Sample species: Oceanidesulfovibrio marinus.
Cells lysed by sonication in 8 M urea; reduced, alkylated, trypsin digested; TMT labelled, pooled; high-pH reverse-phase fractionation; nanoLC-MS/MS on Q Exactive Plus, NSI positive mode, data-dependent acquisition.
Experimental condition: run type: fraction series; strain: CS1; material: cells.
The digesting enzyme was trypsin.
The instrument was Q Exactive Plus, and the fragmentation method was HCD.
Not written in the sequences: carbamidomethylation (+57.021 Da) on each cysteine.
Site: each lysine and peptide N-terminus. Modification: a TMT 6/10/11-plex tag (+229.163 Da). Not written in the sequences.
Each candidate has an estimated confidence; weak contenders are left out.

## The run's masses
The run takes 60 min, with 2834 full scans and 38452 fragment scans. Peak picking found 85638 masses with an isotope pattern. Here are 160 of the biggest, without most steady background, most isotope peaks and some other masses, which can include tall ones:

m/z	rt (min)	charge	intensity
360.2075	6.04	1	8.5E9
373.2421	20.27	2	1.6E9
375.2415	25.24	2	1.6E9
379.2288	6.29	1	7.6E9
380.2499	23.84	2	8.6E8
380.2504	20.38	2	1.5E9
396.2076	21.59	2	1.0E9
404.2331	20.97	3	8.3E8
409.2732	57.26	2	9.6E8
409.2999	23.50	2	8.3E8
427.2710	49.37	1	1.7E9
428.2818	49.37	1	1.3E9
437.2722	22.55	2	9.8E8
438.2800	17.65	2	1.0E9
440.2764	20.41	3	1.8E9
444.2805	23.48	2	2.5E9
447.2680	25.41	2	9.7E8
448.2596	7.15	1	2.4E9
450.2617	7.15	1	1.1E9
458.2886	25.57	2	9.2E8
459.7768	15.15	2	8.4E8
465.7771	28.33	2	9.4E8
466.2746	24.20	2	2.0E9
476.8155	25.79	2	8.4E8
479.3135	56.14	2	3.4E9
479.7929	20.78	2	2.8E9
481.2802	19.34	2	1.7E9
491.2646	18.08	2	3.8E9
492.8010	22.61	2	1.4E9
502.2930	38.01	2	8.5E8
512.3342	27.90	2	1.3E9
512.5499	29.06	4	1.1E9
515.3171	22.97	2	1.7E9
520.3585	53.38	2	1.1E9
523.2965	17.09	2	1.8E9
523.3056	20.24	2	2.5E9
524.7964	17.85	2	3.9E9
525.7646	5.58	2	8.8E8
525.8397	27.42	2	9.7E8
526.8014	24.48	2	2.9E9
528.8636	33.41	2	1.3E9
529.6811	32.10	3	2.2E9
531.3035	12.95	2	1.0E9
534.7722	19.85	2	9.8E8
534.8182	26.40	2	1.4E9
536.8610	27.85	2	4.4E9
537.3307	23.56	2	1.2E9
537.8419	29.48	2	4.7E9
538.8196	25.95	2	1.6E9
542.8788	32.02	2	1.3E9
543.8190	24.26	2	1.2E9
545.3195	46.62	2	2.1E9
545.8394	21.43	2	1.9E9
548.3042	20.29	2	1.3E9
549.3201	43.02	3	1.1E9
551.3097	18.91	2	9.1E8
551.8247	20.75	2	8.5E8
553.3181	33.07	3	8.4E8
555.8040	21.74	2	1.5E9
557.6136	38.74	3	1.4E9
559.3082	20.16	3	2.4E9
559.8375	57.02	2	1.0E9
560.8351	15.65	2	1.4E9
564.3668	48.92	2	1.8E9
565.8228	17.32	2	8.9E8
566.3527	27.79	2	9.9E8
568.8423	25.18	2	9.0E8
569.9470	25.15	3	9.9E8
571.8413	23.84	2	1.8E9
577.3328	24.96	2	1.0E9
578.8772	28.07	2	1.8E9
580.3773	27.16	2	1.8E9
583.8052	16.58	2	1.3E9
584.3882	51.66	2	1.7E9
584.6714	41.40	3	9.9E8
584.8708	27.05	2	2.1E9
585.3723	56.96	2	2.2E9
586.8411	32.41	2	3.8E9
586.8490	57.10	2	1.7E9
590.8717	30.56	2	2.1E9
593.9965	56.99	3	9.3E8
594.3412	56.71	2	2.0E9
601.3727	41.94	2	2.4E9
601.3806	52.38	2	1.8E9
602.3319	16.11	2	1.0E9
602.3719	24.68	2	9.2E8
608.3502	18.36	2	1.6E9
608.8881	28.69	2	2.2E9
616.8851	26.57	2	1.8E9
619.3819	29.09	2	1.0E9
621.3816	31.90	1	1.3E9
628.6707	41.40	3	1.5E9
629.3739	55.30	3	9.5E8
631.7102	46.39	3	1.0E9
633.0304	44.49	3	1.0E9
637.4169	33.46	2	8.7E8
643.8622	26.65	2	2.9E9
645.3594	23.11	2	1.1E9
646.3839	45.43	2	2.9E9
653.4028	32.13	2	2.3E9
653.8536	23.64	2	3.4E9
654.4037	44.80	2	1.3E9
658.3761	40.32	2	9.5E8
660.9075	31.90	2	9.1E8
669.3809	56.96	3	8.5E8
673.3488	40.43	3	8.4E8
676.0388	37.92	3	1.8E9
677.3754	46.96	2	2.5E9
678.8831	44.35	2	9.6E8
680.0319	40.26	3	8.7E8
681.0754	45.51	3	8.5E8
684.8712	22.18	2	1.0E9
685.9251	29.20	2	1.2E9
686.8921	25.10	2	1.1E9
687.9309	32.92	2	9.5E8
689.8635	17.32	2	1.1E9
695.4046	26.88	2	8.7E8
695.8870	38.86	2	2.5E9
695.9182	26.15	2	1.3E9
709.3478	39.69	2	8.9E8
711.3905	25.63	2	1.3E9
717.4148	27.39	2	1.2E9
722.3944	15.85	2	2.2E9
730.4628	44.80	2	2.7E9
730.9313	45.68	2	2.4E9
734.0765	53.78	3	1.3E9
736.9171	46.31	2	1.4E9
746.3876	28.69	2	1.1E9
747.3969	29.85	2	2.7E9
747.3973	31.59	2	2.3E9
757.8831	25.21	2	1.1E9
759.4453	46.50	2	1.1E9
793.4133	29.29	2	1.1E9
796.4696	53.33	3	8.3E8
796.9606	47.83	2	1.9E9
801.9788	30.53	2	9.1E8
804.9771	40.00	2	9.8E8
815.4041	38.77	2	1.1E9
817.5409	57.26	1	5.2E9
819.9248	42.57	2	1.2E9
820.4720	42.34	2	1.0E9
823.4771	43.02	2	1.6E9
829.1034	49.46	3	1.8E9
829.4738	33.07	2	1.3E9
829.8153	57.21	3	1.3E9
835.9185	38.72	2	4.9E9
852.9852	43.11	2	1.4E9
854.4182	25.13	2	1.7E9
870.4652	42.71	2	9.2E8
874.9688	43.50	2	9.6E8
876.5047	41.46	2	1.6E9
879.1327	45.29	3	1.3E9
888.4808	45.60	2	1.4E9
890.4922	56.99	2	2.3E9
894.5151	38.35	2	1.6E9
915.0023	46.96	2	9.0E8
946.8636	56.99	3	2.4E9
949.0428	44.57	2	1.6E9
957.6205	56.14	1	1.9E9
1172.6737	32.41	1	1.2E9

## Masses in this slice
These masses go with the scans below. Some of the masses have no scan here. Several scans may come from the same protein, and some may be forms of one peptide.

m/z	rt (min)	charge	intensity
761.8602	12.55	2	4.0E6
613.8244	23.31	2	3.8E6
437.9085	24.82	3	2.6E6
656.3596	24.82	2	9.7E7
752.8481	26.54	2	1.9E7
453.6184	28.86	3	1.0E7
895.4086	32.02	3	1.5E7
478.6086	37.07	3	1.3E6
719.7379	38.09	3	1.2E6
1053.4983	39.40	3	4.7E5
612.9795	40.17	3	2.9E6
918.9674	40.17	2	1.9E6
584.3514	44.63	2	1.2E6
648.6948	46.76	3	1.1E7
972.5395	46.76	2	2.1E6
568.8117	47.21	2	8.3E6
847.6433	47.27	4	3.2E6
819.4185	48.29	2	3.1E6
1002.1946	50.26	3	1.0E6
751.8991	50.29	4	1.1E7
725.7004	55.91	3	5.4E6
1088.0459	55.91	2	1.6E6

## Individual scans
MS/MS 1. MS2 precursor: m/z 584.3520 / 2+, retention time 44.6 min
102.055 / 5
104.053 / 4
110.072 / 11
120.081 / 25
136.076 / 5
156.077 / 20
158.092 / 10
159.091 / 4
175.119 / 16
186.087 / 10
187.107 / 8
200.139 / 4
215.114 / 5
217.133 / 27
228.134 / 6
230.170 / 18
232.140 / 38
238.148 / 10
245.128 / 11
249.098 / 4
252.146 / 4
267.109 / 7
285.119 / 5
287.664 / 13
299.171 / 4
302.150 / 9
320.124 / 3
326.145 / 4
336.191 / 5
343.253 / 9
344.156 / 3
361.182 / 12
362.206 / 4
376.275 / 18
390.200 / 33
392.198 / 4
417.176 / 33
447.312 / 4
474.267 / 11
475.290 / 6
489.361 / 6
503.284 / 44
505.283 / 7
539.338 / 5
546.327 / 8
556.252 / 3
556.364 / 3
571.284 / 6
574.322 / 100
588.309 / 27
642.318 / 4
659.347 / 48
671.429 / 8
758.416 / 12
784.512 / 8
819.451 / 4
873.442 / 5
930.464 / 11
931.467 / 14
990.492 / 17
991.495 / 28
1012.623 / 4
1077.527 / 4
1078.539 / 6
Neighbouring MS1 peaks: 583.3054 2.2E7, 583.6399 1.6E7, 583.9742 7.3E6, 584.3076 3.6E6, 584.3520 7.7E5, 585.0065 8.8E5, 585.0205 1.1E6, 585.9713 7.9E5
Peak identities:
ion	m/z
imm E	102.06
imm H	110.07
y1	156.08
intact tag	230.17
y2-18	267.11
y2	285.12
b4	671.43
b5	784.51
b7	1012.62
Likeliest peptide: TLLNLVEH
Chance of being right: 60%
Close rivals: anything else - 40%
Protein: Replication-associated recombination protein A (E8L03_03940, A0ABX6NNF1), if the peptide is right

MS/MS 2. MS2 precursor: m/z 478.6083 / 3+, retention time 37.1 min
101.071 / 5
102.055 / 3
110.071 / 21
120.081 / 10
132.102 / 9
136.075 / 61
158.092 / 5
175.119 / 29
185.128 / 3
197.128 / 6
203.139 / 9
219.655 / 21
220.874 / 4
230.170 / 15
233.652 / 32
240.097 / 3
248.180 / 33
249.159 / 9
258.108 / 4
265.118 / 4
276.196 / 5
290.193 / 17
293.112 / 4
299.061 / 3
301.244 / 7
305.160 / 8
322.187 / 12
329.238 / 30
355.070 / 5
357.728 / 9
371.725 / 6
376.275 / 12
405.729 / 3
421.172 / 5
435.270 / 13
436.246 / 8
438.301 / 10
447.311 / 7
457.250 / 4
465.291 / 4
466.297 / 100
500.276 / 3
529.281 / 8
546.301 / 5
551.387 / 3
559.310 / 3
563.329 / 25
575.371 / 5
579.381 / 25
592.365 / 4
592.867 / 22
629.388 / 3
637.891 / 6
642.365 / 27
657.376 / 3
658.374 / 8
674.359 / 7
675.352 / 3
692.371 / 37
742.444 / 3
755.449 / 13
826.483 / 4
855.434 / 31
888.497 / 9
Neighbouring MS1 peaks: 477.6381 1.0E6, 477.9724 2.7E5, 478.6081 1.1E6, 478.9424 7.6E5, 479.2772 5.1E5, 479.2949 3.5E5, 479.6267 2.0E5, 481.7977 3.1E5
Peak identities:
ion	m/z
imm Q	101.07
imm E	102.06
imm H	110.07
imm F	120.08
imm Y	136.08
y1-17	158.09
y1	175.12
intact tag	230.17
b2(2+)	233.65
int. EQ-18	240.10
int. EQ	258.11
int. YE-28	265.12
b3(2+)	290.19
int. YE	293.11
a1	301.24
y2-17	305.16
y2	322.19
b1	329.24
b4(2+)	371.73
int. YEQ	421.17
y3	435.27
b5(2+)	436.25
a2	438.30
b2	466.30
b6(2+)	500.28
y4-17	546.30
a3	551.39
y4	563.33
b3	579.38
y5-18	674.36
y5	692.37
b4	742.44
y6	855.43
Likeliest peptide: VHLYEQIFR
Chance of being right: 99%
Protein: Uncharacterized protein (DQK91_00635, A0A6P1ZPJ1)

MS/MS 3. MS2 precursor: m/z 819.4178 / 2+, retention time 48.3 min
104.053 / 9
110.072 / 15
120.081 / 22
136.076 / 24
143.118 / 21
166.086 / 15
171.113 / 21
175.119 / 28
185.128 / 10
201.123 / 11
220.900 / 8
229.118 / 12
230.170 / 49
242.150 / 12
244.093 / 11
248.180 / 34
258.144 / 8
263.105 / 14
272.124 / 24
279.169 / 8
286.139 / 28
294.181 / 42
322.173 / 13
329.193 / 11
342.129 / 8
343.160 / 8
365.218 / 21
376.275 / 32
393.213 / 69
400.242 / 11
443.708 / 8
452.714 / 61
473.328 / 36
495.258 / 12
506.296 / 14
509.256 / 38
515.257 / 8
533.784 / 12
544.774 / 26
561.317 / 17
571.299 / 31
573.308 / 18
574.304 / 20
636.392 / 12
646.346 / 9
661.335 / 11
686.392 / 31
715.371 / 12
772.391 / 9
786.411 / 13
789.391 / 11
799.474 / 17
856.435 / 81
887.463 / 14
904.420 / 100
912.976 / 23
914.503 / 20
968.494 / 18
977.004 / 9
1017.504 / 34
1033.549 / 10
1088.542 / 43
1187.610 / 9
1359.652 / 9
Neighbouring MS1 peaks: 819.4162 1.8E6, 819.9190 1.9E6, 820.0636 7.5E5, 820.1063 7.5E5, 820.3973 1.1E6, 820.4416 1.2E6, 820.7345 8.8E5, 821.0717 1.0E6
Peak identities:
ion	m/z
imm F	120.08
y1	166.09
intact tag	230.17
int. VDG	272.12
y2	279.17
int. AVD	286.14
int. AVDG	343.16
b3	574.30
b4	661.34
b5	789.39
b6	904.42
b7	1017.50
b8	1088.54
b9	1187.61
b11	1359.65
Likeliest peptide: TNESQDIAVDGLF
Chance of being right: 99%
Protein: Thioredoxin reductase (trxB, A0A6P1ZID3)

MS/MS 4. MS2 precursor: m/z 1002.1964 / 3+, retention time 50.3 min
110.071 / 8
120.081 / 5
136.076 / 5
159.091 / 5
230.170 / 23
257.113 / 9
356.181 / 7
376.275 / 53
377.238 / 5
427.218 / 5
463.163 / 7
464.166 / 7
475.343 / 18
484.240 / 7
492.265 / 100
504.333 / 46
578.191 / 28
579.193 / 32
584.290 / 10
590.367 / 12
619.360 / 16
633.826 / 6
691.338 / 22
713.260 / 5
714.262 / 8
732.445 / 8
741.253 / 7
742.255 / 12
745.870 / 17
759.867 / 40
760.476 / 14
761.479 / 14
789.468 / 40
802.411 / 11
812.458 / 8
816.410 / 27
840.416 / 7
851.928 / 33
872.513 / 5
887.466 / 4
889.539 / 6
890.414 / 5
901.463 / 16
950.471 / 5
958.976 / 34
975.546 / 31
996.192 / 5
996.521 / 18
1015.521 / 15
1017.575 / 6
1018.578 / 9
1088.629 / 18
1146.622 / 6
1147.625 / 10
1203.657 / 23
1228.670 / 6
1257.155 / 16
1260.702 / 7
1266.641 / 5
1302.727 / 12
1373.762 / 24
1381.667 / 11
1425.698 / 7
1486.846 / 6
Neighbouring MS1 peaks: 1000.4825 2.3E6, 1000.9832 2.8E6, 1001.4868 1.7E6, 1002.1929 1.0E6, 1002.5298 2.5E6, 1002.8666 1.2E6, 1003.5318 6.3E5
Peak identities:
ion	m/z
imm H	110.07
imm F	120.08
imm W	159.09
intact tag	230.17
y1	376.28
b1	377.24
b2	492.27
y2	504.33
b10(2+)	584.29
y3	619.36
b11(2+)	633.83
b12(2+)	691.34
y4	732.45
b13(2+)	759.87
y5	789.47
y12(2+)	812.46
b14(2+)	816.41
b6	840.42
b15(2+)	851.93
b16(2+)	901.46
b17-17(2+)	950.47
b17(2+)	958.98
y6	975.55
precursor-18(3+)	996.19
precursor-18(3+) iso1	996.52
b18(2+)	1015.52
y7	1088.63
y8	1203.66
y22(2+)	1257.16
b11	1266.64
y9	1302.73
y10	1373.76
b12	1381.67
y11	1486.85
Likeliest peptide: FDPGGHGVNGVDHLAVDLWGLDQK
Chance of being right: 99%
Protein: Uncharacterized protein (DQK91_00635, A0A6P1ZPJ1)

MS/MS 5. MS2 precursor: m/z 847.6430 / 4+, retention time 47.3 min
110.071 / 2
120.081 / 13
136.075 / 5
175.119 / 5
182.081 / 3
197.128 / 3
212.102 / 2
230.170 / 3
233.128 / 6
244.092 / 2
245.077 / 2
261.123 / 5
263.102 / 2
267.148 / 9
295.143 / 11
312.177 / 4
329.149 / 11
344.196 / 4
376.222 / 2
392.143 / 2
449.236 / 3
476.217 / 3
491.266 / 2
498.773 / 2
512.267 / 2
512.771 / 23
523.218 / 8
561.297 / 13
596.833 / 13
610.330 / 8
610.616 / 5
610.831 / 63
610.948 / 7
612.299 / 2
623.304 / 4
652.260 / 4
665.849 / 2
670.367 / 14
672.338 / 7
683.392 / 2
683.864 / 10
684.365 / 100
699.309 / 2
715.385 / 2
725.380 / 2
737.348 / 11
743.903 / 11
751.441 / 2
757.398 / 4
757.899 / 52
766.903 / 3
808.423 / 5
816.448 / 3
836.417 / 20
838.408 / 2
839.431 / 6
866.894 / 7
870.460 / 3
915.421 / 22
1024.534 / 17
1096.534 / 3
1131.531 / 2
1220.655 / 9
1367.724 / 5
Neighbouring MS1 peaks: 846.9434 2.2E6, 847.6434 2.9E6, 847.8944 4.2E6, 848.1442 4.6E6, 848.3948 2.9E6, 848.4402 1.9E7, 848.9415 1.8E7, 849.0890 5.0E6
Peak identities:
ion	m/z
imm H	110.07
imm F	120.08
imm Y	136.08
y1	175.12
intact tag	230.17
y2	312.18
y3	449.24
y16(3+)	610.62
y16(3+) iso1	610.95
y4	612.30
b3	623.30
y5	725.38
b4	737.35
a5	808.42
b5	836.42
y15(2+)	866.89
y16(2+)	915.42
b7	1096.53
y8	1131.53
Likeliest peptide: FMDNVPYFDEAPPAGGGFDNYELYHHR
Chance of being right: 90%
Protein: Uncharacterized protein (DQK91_00635, A0A6P1ZPJ1)

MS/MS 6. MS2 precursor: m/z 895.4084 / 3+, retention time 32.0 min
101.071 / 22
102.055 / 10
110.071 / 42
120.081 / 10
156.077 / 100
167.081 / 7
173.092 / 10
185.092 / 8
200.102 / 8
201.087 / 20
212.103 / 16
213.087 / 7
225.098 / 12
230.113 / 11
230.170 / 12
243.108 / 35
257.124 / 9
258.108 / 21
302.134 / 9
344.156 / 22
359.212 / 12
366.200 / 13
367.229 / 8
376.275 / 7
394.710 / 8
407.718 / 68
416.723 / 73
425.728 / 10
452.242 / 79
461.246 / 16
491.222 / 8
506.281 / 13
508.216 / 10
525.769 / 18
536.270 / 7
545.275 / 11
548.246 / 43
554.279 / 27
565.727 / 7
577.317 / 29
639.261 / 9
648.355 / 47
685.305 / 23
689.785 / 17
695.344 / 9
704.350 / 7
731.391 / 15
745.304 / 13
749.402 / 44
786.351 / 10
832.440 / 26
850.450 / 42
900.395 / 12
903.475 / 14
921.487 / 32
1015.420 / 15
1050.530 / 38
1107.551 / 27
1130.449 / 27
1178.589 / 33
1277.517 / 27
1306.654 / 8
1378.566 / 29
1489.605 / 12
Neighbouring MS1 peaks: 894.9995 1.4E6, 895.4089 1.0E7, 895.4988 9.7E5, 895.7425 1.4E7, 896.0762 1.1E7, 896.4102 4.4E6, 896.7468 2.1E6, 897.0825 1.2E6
Peak identities:
ion	m/z
imm Q	101.07
imm E	102.06
imm H	110.07
imm F	120.08
y1	156.08
int. AT	173.09
int. AQ	200.10
int. AE	201.09
int. QT-18	212.10
y2-18	225.10
int. QT	230.11
intact tag	230.17
y2	243.11
int. GAQ	257.12
int. AEG	258.11
int. TAE	302.13
y3	344.16
b1	359.21
y4	491.22
b2	506.28
y9(2+)	508.22
y5	548.25
y10(2+)	565.73
b3	577.32
y11(2+)	639.26
b4	648.36
y6	685.31
y12(2+)	689.79
b5-18	731.39
y13-17(2+)	745.30
b5	749.40
y7	786.35
b6-18	832.44
b6	850.45
y8	900.40
b7-18	903.48
b7	921.49
y9	1015.42
b8	1050.53
b9	1107.55
y10	1130.45
b10	1178.59
y11	1277.52
b11	1306.65
y12	1378.57
y13-17	1489.61
Likeliest peptide: EFAATTAEGAQTFDDNTHGFTSH
Chance of being right: 99%
Protein: Uncharacterized protein (DQK91_00635, A0A6P1ZPJ1)

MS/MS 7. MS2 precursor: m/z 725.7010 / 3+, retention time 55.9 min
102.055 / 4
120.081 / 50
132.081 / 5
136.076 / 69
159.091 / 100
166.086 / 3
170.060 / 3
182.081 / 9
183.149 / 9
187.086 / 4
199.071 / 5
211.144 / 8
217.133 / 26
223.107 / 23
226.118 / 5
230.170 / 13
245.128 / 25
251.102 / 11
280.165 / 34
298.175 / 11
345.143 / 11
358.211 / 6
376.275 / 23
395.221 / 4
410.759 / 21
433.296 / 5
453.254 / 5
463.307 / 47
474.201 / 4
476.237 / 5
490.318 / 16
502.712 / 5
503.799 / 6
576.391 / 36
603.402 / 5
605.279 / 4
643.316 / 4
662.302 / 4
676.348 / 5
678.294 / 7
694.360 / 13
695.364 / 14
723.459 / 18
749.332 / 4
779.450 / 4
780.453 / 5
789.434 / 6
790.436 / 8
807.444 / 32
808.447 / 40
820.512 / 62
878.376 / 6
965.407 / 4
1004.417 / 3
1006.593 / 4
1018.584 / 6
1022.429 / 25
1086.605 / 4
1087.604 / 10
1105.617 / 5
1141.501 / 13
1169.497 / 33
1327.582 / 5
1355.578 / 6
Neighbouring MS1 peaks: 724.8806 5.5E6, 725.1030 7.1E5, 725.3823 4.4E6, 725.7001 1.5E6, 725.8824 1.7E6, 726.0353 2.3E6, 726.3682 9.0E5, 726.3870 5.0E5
Peak identities:
ion	m/z
imm E	102.06
imm F	120.08
imm W	159.09
int. PF-28	217.13
intact tag	230.17
int. PF	245.13
int. PFL	358.21
y1	376.28
y5(2+)	410.76
y2	463.31
b2	476.24
y6(2+)	503.80
y3	576.39
b3	605.28
b4	662.30
y4	723.46
b5	749.33
y5	820.51
b6	878.38
b7	965.41
b8-18	1004.42
y6	1006.59
b8	1022.43
a9	1141.50
b9	1169.50
a10	1327.58
b10	1355.58
Likeliest peptide: MDEGSESGFWPFLSK
Chance of being right: 99%
Protein: HlyC/CorC family transporter (DQK91_20820, A0A6P1ZA33)

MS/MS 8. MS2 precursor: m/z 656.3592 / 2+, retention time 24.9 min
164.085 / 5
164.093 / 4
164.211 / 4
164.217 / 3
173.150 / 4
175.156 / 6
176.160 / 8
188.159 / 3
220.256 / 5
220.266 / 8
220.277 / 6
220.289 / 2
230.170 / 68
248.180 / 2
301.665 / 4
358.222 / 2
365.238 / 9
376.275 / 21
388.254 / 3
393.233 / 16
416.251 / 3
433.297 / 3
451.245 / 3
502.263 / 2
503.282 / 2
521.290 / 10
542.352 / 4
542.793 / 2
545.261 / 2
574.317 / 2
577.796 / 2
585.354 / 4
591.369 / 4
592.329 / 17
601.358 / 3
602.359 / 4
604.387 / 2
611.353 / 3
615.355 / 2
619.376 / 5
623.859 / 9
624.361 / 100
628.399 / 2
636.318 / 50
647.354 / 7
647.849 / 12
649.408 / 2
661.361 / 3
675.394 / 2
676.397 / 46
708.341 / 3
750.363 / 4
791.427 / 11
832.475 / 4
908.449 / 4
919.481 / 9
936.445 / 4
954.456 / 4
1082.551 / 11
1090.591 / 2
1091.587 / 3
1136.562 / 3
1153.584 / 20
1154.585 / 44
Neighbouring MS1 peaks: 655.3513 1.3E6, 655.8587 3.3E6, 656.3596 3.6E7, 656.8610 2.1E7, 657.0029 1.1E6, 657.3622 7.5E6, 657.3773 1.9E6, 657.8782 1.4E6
Peak identities:
ion	m/z
intact tag	230.17
a1	365.24
y1	376.28
b1	393.23
b2-18	503.28
b2	521.29
y3	619.38
b3	636.32
precursor-18(2+)	647.35
precursor-17(2+)	647.85
y4	676.40
b5	750.36
y5	791.43
a6	908.45
y6	919.48
b6	936.45
Likeliest peptide: YQDGGWK
Chance of being right: 99%
Protein: Uncharacterized protein (DQK91_00635, A0A6P1ZPJ1)

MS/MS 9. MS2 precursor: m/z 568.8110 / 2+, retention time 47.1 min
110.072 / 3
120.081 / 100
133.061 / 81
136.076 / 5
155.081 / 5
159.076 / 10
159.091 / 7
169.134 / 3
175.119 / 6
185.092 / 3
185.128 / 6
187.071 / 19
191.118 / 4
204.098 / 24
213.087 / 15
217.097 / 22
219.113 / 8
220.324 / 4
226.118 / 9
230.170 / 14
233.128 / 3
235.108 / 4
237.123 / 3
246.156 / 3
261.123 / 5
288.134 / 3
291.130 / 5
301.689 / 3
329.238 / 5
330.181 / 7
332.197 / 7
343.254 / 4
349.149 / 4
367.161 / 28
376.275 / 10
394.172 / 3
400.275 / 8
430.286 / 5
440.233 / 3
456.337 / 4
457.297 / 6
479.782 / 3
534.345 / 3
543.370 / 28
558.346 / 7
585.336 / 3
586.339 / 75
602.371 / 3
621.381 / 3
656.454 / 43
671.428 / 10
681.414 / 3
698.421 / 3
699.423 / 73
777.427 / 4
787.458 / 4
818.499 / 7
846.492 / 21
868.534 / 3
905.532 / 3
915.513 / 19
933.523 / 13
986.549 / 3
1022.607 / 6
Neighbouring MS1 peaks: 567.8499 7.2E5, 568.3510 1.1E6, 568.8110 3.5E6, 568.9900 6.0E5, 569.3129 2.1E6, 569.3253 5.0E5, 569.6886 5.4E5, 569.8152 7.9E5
Peak identities:
ion	m/z
imm F	120.08
y1	133.06
int. SA	159.08
y2-17	187.07
y2	204.10
int. FS-18	217.10
intact tag	230.17
int. FS	235.11
y3	291.13
b2	400.28
b3	457.30
a4	558.35
b4	586.34
a5	671.43
b5-18	681.41
b5	699.42
a6	818.50
b6	846.49
a7	905.53
b7-18	915.51
b7	933.52
b8-18	986.55
Likeliest peptide: GLGELFSAN
Chance of being right: 99%
Protein: Translation initiation factor eIF2B subunit gamma (DQK91_11500, A0A6P1ZJ62)

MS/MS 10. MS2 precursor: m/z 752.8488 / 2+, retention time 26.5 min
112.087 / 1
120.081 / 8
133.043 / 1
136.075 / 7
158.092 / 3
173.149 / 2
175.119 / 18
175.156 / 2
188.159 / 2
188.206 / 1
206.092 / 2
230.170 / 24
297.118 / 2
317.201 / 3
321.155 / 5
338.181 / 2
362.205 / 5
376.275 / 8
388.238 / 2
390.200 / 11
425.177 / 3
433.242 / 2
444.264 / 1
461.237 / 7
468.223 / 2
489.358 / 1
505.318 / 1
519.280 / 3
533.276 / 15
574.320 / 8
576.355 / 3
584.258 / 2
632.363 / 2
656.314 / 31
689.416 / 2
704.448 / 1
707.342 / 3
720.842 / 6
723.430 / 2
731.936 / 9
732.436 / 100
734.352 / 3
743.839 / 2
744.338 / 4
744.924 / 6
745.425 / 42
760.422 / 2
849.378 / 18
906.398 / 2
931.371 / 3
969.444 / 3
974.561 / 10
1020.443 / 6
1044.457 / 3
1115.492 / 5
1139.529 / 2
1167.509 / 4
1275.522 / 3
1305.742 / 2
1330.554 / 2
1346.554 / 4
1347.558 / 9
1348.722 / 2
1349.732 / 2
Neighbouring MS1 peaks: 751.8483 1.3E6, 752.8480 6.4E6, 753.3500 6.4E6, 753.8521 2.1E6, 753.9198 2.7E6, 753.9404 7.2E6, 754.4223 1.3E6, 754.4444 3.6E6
Peak identities:
ion	m/z
imm R-17	112.09
imm F	120.08
imm C(cam)	133.04
imm Y	136.08
y1-17	158.09
y1	175.12
intact tag	230.17
y2-17	321.16
y2	338.18
a1	362.21
b1	390.20
a2	433.24
b2	461.24
y3-17	468.22
b3	574.32
y5	656.31
b4	734.35
precursor-18(2+)	743.84
precursor-17(2+)	744.34
b5	849.38
b6	906.40
y7	931.37
b7	1020.44
y8	1044.46
y9	1115.49
b8	1167.51
Likeliest peptide: CALCDGNFYR
Chance of being right: 99%
Protein: Thioredoxin reductase (trxB, A0A6P1ZID3)

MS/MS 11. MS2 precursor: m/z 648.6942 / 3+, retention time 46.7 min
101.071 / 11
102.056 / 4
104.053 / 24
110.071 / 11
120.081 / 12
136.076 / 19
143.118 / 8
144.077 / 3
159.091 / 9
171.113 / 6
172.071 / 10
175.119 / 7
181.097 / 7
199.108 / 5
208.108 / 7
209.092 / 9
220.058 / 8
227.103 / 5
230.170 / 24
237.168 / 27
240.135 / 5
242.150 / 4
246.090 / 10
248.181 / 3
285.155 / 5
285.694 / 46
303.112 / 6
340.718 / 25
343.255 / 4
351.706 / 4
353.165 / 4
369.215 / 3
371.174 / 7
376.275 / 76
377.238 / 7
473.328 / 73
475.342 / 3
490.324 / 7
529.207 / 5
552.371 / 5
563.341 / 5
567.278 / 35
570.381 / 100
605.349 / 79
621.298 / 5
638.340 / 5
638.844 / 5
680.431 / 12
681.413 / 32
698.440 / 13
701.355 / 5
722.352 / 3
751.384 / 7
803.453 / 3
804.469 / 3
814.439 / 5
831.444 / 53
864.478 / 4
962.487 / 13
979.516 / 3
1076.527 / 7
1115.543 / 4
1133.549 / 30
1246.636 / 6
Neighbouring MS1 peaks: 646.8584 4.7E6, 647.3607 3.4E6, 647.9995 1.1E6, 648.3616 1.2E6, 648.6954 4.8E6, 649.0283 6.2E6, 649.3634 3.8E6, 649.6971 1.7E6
Peak identities:
ion	m/z
imm Q	101.07
imm E	102.06
imm M	104.05
imm F	120.08
int. GI-28	143.12
int. NG-28	144.08
int. GI	171.11
int. NG	172.07
int. PE-28	199.11
int. PE-18	209.09
int. PE	227.10
intact tag	230.17
y2(2+)	237.17
int. IQ	242.15
int. MN	246.09
int. NGI	285.16
y3(2+)	285.69
int. MNG	303.11
y1	376.28
b1	377.24
y2	473.33
b2	490.32
int. PEMNG	529.21
y3-18	552.37
y3	570.38
b3	605.35
y4-18	680.43
y4-17	681.41
y4	698.44
a5	803.45
b5	831.44
b6	962.49
b7	1076.53
b8-18	1115.54
b8	1133.55
b9	1246.64
Likeliest peptide: FLDPEMNGIQPPK
Chance of being right: 99%
Protein: Uncharacterized protein (DQK91_00635, A0A6P1ZPJ1)

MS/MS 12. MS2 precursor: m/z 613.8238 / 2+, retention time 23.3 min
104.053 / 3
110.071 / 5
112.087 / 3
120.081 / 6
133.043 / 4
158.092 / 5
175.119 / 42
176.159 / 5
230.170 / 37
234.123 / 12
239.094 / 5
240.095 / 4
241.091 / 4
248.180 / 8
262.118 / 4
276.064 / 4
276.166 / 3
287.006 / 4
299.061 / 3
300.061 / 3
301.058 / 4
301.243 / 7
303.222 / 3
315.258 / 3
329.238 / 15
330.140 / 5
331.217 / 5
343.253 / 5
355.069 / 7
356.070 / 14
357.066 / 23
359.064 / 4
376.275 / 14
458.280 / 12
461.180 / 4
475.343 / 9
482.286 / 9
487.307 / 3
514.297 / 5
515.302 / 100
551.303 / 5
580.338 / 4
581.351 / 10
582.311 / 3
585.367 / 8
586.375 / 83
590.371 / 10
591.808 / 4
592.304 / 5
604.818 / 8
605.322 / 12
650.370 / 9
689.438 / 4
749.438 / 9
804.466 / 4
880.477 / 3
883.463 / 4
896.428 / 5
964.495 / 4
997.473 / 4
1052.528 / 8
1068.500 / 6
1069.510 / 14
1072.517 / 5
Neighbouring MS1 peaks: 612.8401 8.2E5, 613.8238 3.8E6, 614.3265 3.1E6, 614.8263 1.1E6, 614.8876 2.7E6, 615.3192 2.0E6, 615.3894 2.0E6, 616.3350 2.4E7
Peak identities:
ion	m/z
imm M	104.05
imm R-17	112.09
y1-17	158.09
y1	175.12
intact tag	230.17
a1	303.22
y3-17	330.14
b1	331.22
y4-17	461.18
b3	551.30
precursor-18(2+)	604.82
precursor-18(2+) iso1	605.32
b4	650.37
b5	749.44
b6	880.48
y8	896.43
b8	1052.53
Likeliest peptide: TGYVVMGDR
Chance of being right: 99%
Protein: Uncharacterized protein (E8L03_05335, A0ABX6NDR9)

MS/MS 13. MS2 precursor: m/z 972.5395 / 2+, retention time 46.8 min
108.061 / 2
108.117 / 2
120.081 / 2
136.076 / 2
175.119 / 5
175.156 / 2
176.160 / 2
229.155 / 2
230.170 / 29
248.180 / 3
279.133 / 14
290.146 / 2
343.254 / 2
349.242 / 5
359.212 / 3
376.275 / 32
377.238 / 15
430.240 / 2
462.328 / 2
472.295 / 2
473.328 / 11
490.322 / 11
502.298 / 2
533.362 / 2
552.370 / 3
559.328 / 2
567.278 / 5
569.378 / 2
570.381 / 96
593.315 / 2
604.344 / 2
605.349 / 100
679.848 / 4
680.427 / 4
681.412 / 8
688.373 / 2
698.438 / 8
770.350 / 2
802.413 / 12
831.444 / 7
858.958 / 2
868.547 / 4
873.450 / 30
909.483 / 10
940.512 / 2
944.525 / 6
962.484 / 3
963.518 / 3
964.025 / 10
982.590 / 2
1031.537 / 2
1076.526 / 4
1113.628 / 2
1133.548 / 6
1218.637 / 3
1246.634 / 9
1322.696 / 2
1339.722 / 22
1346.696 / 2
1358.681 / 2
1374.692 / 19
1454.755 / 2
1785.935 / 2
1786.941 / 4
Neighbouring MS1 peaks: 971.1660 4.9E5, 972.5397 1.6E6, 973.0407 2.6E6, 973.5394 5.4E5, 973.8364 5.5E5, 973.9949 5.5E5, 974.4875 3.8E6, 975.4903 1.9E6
The same neutral mass as scan 11, at another charge and at about the same time. Shared peaks include that scan's b6, b7, b8, b9, y1, y2, y3 and y4.
Peak identities:
ion	m/z
imm F	120.08
intact tag	230.17
a1	349.24
y1	376.28
b1	377.24
a2	462.33
y2	473.33
b2	490.32
y3-18	552.37
y3	570.38
b3	605.35
y4-18	680.43
y4-17	681.41
y4	698.44
b5	831.44
y6	868.55
b6	962.48
precursor-17(2+)	964.03
y7	982.59
b7	1076.53
y8	1113.63
b8	1133.55
a9	1218.64
b9	1246.63
y10-17	1322.70
y10	1339.72
a10	1346.70
b10	1374.69
y11	1454.76
Likeliest peptide: FLDPEMNGIQPPK
Chance of being right: 99%
Protein: Uncharacterized protein (DQK91_00635, A0A6P1ZPJ1)

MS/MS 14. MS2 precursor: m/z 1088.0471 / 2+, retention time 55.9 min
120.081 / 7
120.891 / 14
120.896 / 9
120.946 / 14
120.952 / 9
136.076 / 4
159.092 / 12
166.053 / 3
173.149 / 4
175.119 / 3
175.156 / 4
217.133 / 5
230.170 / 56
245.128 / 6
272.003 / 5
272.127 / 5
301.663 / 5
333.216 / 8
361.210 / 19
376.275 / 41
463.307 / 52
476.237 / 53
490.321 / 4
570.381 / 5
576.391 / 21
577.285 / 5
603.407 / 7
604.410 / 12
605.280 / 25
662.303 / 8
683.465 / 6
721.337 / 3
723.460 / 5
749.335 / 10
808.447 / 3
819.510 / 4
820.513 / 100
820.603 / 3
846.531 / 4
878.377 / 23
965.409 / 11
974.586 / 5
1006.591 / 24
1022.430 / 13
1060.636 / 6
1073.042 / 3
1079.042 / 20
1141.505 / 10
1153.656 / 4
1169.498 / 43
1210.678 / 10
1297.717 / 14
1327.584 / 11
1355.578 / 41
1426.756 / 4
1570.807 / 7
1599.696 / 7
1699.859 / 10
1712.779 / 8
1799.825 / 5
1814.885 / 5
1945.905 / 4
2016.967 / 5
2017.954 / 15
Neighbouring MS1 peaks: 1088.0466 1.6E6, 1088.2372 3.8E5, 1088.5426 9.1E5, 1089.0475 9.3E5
The same neutral mass as scan 7, at another charge and at about the same time. Recurring here: that scan's b9, b10, y1, y2, y3, y4, y5 and y6.
Peak identities:
ion	m/z
imm F	120.08
imm W	159.09
int. PF-28	217.13
intact tag	230.17
int. PF	245.13
a1	333.22
b1	361.21
y1	376.28
y2	463.31
b2	476.24
y3	576.39
a3	577.29
b3	605.28
b4	662.30
a5	721.34
y4	723.46
b5	749.34
y5	820.51
b6	878.38
b7	965.41
y6	1006.59
b8	1022.43
precursor-18(2+)	1079.04
a9	1141.51
y7	1153.66
b9	1169.50
y8	1210.68
y9	1297.72
a10	1327.58
b10	1355.58
y10	1426.76
y12	1570.81
b12	1599.70
y13	1699.86
b13	1712.78
b14	1799.83
y14	1814.89
Likeliest peptide: MDEGSESGFWPFLSK
Chance of being right: 99%
Protein: HlyC/CorC family transporter (DQK91_20820, A0A6P1ZA33)

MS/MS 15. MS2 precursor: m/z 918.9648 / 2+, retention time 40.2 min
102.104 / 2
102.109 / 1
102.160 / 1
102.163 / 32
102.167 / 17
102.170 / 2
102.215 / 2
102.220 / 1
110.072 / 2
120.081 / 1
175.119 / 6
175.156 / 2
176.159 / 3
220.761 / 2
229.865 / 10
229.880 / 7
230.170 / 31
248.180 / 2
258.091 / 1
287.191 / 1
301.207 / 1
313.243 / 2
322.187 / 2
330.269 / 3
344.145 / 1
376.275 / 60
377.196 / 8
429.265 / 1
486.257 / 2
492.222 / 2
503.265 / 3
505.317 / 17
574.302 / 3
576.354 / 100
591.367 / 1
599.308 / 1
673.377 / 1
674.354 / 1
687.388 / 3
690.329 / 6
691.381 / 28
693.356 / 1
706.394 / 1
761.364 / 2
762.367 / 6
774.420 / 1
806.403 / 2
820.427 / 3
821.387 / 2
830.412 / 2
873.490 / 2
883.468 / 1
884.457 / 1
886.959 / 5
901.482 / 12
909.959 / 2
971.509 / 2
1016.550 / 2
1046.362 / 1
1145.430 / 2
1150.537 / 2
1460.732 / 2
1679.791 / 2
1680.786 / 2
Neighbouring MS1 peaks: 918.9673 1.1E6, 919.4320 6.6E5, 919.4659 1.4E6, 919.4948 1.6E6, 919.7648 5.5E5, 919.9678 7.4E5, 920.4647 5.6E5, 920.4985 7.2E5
Peak identities:
ion	m/z
y1	175.12
intact tag	230.17
b1	287.19
y3	377.20
y4	492.22
b3	503.27
b4	574.30
b5	687.39
b6	774.42
y7	821.39
precursor-18(2+)	909.96
b8	1016.55
y10	1150.54
b12	1460.73
Likeliest peptide: GSEALSLELSEDAMR
Chance of being right: 90%
Protein: Replication-associated recombination protein A (E8L03_03940, A0ABX6NNF1)

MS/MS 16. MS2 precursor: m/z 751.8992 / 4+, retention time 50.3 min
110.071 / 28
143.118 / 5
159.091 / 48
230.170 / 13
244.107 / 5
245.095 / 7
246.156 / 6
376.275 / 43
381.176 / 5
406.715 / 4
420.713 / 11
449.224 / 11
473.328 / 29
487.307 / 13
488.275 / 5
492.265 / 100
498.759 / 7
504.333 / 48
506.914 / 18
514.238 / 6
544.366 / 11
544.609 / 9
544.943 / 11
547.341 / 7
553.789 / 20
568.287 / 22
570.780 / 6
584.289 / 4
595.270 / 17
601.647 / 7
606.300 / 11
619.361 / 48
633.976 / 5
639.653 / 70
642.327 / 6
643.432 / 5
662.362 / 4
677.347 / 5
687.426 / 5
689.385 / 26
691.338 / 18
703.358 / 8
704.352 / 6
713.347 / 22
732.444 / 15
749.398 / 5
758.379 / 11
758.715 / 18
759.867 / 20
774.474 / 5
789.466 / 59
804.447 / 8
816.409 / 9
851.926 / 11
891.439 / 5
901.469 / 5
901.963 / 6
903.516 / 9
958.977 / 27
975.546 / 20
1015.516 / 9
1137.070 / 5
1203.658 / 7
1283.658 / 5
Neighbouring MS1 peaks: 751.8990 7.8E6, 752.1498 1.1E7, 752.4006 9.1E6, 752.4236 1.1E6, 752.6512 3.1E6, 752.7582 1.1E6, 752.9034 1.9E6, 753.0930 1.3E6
The same neutral mass as scan 4, in a different charge state and at about the same time. Recurring here: scan 4's b18(2+), y1, y2, y3, y4, y5, y6 and y8.
Peak identities:
ion	m/z
imm H	110.07
imm W	159.09
intact tag	230.17
int. WG	244.11
y1	376.28
b6(2+)	420.71
b7(2+)	449.22
y2-17	487.31
y6(2+)	488.28
b2	492.27
b8(2+)	498.76
y2	504.33
b13(3+)	506.91
b14(3+)	544.61
b14(3+) iso1	544.94
b15(3+)	568.29
b10(2+)	584.29
y3	619.36
b17(3+)	639.65
b18(3+)	677.35
b12(2+)	691.34
b5	703.36
y4	732.44
b20(3+)	758.38
b20(3+) iso1	758.72
b13(2+)	759.87
y5	789.47
b14(2+)	816.41
b15(2+)	851.93
b16(2+)	901.47
b17(2+)	958.98
y6	975.55
b18(2+)	1015.52
b20(2+)	1137.07
y8	1203.66
Likeliest peptide: FDPGGHGVNGVDHLAVDLWGLDQK
Chance of being right: 99%
Protein: Uncharacterized protein (DQK91_00635, A0A6P1ZPJ1)

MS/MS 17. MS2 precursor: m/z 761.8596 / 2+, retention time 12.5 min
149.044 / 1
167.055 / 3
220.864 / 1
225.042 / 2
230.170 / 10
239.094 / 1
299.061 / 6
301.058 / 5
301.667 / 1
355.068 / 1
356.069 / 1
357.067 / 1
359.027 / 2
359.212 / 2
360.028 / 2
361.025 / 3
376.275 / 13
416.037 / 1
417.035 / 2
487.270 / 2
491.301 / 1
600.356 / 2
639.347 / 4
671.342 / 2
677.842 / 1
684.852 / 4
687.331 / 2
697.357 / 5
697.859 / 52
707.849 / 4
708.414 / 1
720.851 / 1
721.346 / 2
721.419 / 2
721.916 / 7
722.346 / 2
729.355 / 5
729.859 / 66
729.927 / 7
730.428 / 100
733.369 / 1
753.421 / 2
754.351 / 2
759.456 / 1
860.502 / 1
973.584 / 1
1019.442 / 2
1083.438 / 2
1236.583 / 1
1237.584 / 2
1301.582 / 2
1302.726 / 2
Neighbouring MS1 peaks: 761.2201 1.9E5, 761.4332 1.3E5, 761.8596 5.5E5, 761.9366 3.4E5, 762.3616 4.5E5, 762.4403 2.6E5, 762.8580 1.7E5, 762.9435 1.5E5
Peak identities:
ion	m/z
intact tag	230.17
y1	376.28
y2	491.30
precursor-64(2+)	729.86
b7-64	1083.44
Likeliest peptide: GM[Oxidation]M[Oxidation]CYQDK
Chance of being right: 90%
Protein: Thioredoxin reductase (trxB, A0A6P1ZID3)

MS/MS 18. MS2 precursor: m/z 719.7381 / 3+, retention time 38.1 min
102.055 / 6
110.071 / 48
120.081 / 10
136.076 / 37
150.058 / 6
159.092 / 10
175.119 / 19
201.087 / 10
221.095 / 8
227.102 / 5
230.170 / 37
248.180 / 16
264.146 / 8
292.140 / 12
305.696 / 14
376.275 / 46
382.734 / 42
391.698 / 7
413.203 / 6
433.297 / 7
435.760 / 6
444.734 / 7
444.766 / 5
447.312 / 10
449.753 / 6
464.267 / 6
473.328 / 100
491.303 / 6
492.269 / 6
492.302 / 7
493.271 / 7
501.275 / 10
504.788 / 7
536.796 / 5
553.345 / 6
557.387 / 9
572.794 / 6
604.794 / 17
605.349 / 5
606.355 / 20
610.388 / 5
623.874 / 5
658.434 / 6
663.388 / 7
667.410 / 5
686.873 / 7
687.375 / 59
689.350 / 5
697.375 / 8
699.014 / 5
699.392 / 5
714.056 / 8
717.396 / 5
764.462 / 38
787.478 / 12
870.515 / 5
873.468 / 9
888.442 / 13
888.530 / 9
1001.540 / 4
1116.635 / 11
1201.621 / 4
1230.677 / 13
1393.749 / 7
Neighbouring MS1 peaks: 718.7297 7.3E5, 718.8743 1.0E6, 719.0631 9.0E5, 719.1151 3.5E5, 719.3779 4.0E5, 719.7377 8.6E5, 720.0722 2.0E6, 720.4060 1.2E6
Peak identities:
ion	m/z
imm E	102.06
imm H	110.07
imm Y	136.08
intact tag	230.17
int. PGH	292.14
y3(2+)	305.70
y1	376.28
y5(2+)	382.73
y6(2+)	464.27
y2	473.33
b3	557.39
y3	610.39
b4	658.43
y4	667.41
precursor-17(3+)	714.06
y5	764.46
b5	787.48
b6-18	870.52
b6	888.53
b8	1116.64
b9	1230.68
b10	1393.75
Likeliest peptide: TLLTETIDNYPGHPK
Chance of being right: 99%
Protein: Thioredoxin reductase (trxB, A0A6P1ZID3)

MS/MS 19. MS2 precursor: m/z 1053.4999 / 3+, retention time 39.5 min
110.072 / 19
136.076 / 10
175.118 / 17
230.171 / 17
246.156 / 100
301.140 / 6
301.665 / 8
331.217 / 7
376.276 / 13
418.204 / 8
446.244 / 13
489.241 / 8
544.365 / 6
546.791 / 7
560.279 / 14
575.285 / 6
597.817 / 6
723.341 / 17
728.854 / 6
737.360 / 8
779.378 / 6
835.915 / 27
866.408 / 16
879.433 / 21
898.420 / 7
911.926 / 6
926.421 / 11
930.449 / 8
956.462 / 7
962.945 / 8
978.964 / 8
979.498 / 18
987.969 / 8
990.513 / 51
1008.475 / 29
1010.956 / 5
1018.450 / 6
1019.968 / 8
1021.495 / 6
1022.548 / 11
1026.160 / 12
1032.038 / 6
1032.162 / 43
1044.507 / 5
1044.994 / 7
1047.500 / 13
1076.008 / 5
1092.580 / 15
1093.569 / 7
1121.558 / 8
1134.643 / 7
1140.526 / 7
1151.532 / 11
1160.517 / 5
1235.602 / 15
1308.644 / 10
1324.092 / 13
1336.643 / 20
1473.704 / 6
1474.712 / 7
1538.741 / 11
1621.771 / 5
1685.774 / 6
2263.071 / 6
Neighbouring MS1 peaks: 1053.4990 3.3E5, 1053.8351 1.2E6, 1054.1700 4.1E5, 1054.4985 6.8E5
Peak identities:
ion	m/z
imm H	110.07
imm Y	136.08
y1	175.12
intact tag	230.17
y2	246.16
b1	331.22
y4	418.20
b2	446.24
y5	489.24
y6	560.28
b3	575.29
y7	723.34
y14(2+)	737.36
b6	866.41
y9	879.43
b14(2+)	911.93
b7	979.50
y10	1008.48
b16-17(2+)	1010.96
precursor-64(3+)	1032.16
precursor-18(3+)	1047.50
b17(2+)	1076.01
b8	1092.58
y11	1121.56
b18(2+)	1140.53
b19-17(2+)	1160.52
y12	1235.60
b10	1308.64
y13	1336.64
y14	1473.70
y14 iso1	1474.71
b12	1538.74
b13-64	1621.77
b13	1685.77
Likeliest peptide: TDEAGYIITDTEM[Oxidation]HTNIEGVYAAGDAR
Chance of being right: 99%
Protein: Thioredoxin reductase (trxB, A0A6P1ZID3)

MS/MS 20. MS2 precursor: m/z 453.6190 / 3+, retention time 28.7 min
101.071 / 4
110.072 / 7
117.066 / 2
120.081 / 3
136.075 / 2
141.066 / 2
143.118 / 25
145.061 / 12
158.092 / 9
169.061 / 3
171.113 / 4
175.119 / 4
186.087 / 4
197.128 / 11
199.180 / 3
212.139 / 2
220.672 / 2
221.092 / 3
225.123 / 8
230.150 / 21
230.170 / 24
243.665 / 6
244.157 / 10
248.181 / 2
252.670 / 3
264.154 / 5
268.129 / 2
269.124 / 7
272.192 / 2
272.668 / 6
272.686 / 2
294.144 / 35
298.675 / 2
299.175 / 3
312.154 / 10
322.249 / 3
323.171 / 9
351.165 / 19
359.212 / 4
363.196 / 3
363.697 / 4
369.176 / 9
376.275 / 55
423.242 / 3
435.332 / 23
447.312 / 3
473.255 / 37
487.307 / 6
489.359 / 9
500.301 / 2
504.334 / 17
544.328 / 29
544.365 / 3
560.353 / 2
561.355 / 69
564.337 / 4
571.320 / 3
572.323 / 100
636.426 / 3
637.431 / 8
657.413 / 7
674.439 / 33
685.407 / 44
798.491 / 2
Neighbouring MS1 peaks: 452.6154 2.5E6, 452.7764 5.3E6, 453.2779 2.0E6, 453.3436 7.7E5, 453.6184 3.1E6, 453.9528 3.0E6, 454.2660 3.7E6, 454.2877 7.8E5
Peak identities:
ion	m/z
imm Q	101.07
int. IG-28	143.12
int. GQ-28	158.09
int. IG	171.11
int. GQ	186.09
intact tag	230.17
y2-17(2+)	244.16
y2(2+)	252.67
y3-17(2+)	272.67
b1	359.21
y1	376.28
b2	473.26
y2-17	487.31
y2	504.33
a3	544.33
y3	561.36
b3	572.32
y4-17	657.41
y4	674.44
b4	685.41
b5	798.49
Likeliest peptide: ENVIIGQK
Chance of being right: 99%
Protein: Uncharacterized protein (E8L03_05335, A0ABX6NDR9)

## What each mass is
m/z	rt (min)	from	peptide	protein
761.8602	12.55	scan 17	GM[Oxidation]M[Oxidation]CYQDK	trxB
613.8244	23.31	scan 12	TGYVVMGDR	Uncharacterized protein (A0ABX6NDR9)
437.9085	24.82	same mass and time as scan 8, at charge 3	YQDGGWK	Uncharacterized protein (A0A6P1ZPJ1)
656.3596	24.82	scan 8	YQDGGWK	Uncharacterized protein (A0A6P1ZPJ1)
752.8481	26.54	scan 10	CALCDGNFYR	trxB
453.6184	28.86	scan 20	ENVIIGQK	Uncharacterized protein (A0ABX6NDR9)
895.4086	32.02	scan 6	EFAATTAEGAQTFDDNTHGFTSH	Uncharacterized protein (A0A6P1ZPJ1)
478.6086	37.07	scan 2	VHLYEQIFR	Uncharacterized protein (A0A6P1ZPJ1)
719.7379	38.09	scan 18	TLLTETIDNYPGHPK	trxB
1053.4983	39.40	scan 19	TDEAGYIITDTEM[Oxidation]HTNIEGVYAAGDAR	trxB
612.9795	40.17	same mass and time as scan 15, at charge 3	GSEALSLELSEDAMR	Replication-associated recombination protein A (A0ABX6NNF1)
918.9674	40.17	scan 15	GSEALSLELSEDAMR	Replication-associated recombination protein A (A0ABX6NNF1)
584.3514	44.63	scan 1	TLLNLVEH (uncertain)	Replication-associated recombination protein A (A0ABX6NNF1), if the peptide is right
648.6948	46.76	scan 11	FLDPEMNGIQPPK	Uncharacterized protein (A0A6P1ZPJ1)
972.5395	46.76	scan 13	FLDPEMNGIQPPK	Uncharacterized protein (A0A6P1ZPJ1)
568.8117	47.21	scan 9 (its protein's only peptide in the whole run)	GLGELFSAN	Translation initiation factor eIF2B subunit gamma (A0A6P1ZJ62) (rests on one peptide)
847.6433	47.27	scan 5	FMDNVPYFDEAPPAGGGFDNYELYHHR	Uncharacterized protein (A0A6P1ZPJ1)
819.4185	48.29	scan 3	TNESQDIAVDGLF	trxB
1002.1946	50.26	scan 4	FDPGGHGVNGVDHLAVDLWGLDQK	Uncharacterized protein (A0A6P1ZPJ1)
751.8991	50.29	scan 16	FDPGGHGVNGVDHLAVDLWGLDQK	Uncharacterized protein (A0A6P1ZPJ1)
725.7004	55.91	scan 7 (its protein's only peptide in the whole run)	MDEGSESGFWPFLSK	HlyC/CorC family transporter (A0A6P1ZA33) (rests on one peptide)
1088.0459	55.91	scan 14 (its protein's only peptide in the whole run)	MDEGSESGFWPFLSK	HlyC/CorC family transporter (A0A6P1ZA33) (rests on one peptide)

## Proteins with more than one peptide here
- Scans 2, 4, 5, 6, 8, 11, 13 and 16: 6 peptides of Uncharacterized protein (DQK91_00635, A0A6P1ZPJ1). These scans cover residues 281-300, 346-369, 376-398 and 617-652 of its 776 residues.
- Scans 3, 10, 17, 18 and 19: 5 peptides of Thioredoxin reductase (trxB, A0A6P1ZID3). These scans cover residues 41-55, 133-142, 180-187, 221-233 and 251-277 of its 305 residues.
- Scans 12 and 20: 2 peptides of Uncharacterized protein (E8L03_05335, A0ABX6NDR9). These scans cover residues 107-115 and 145-152 of its 175 residues.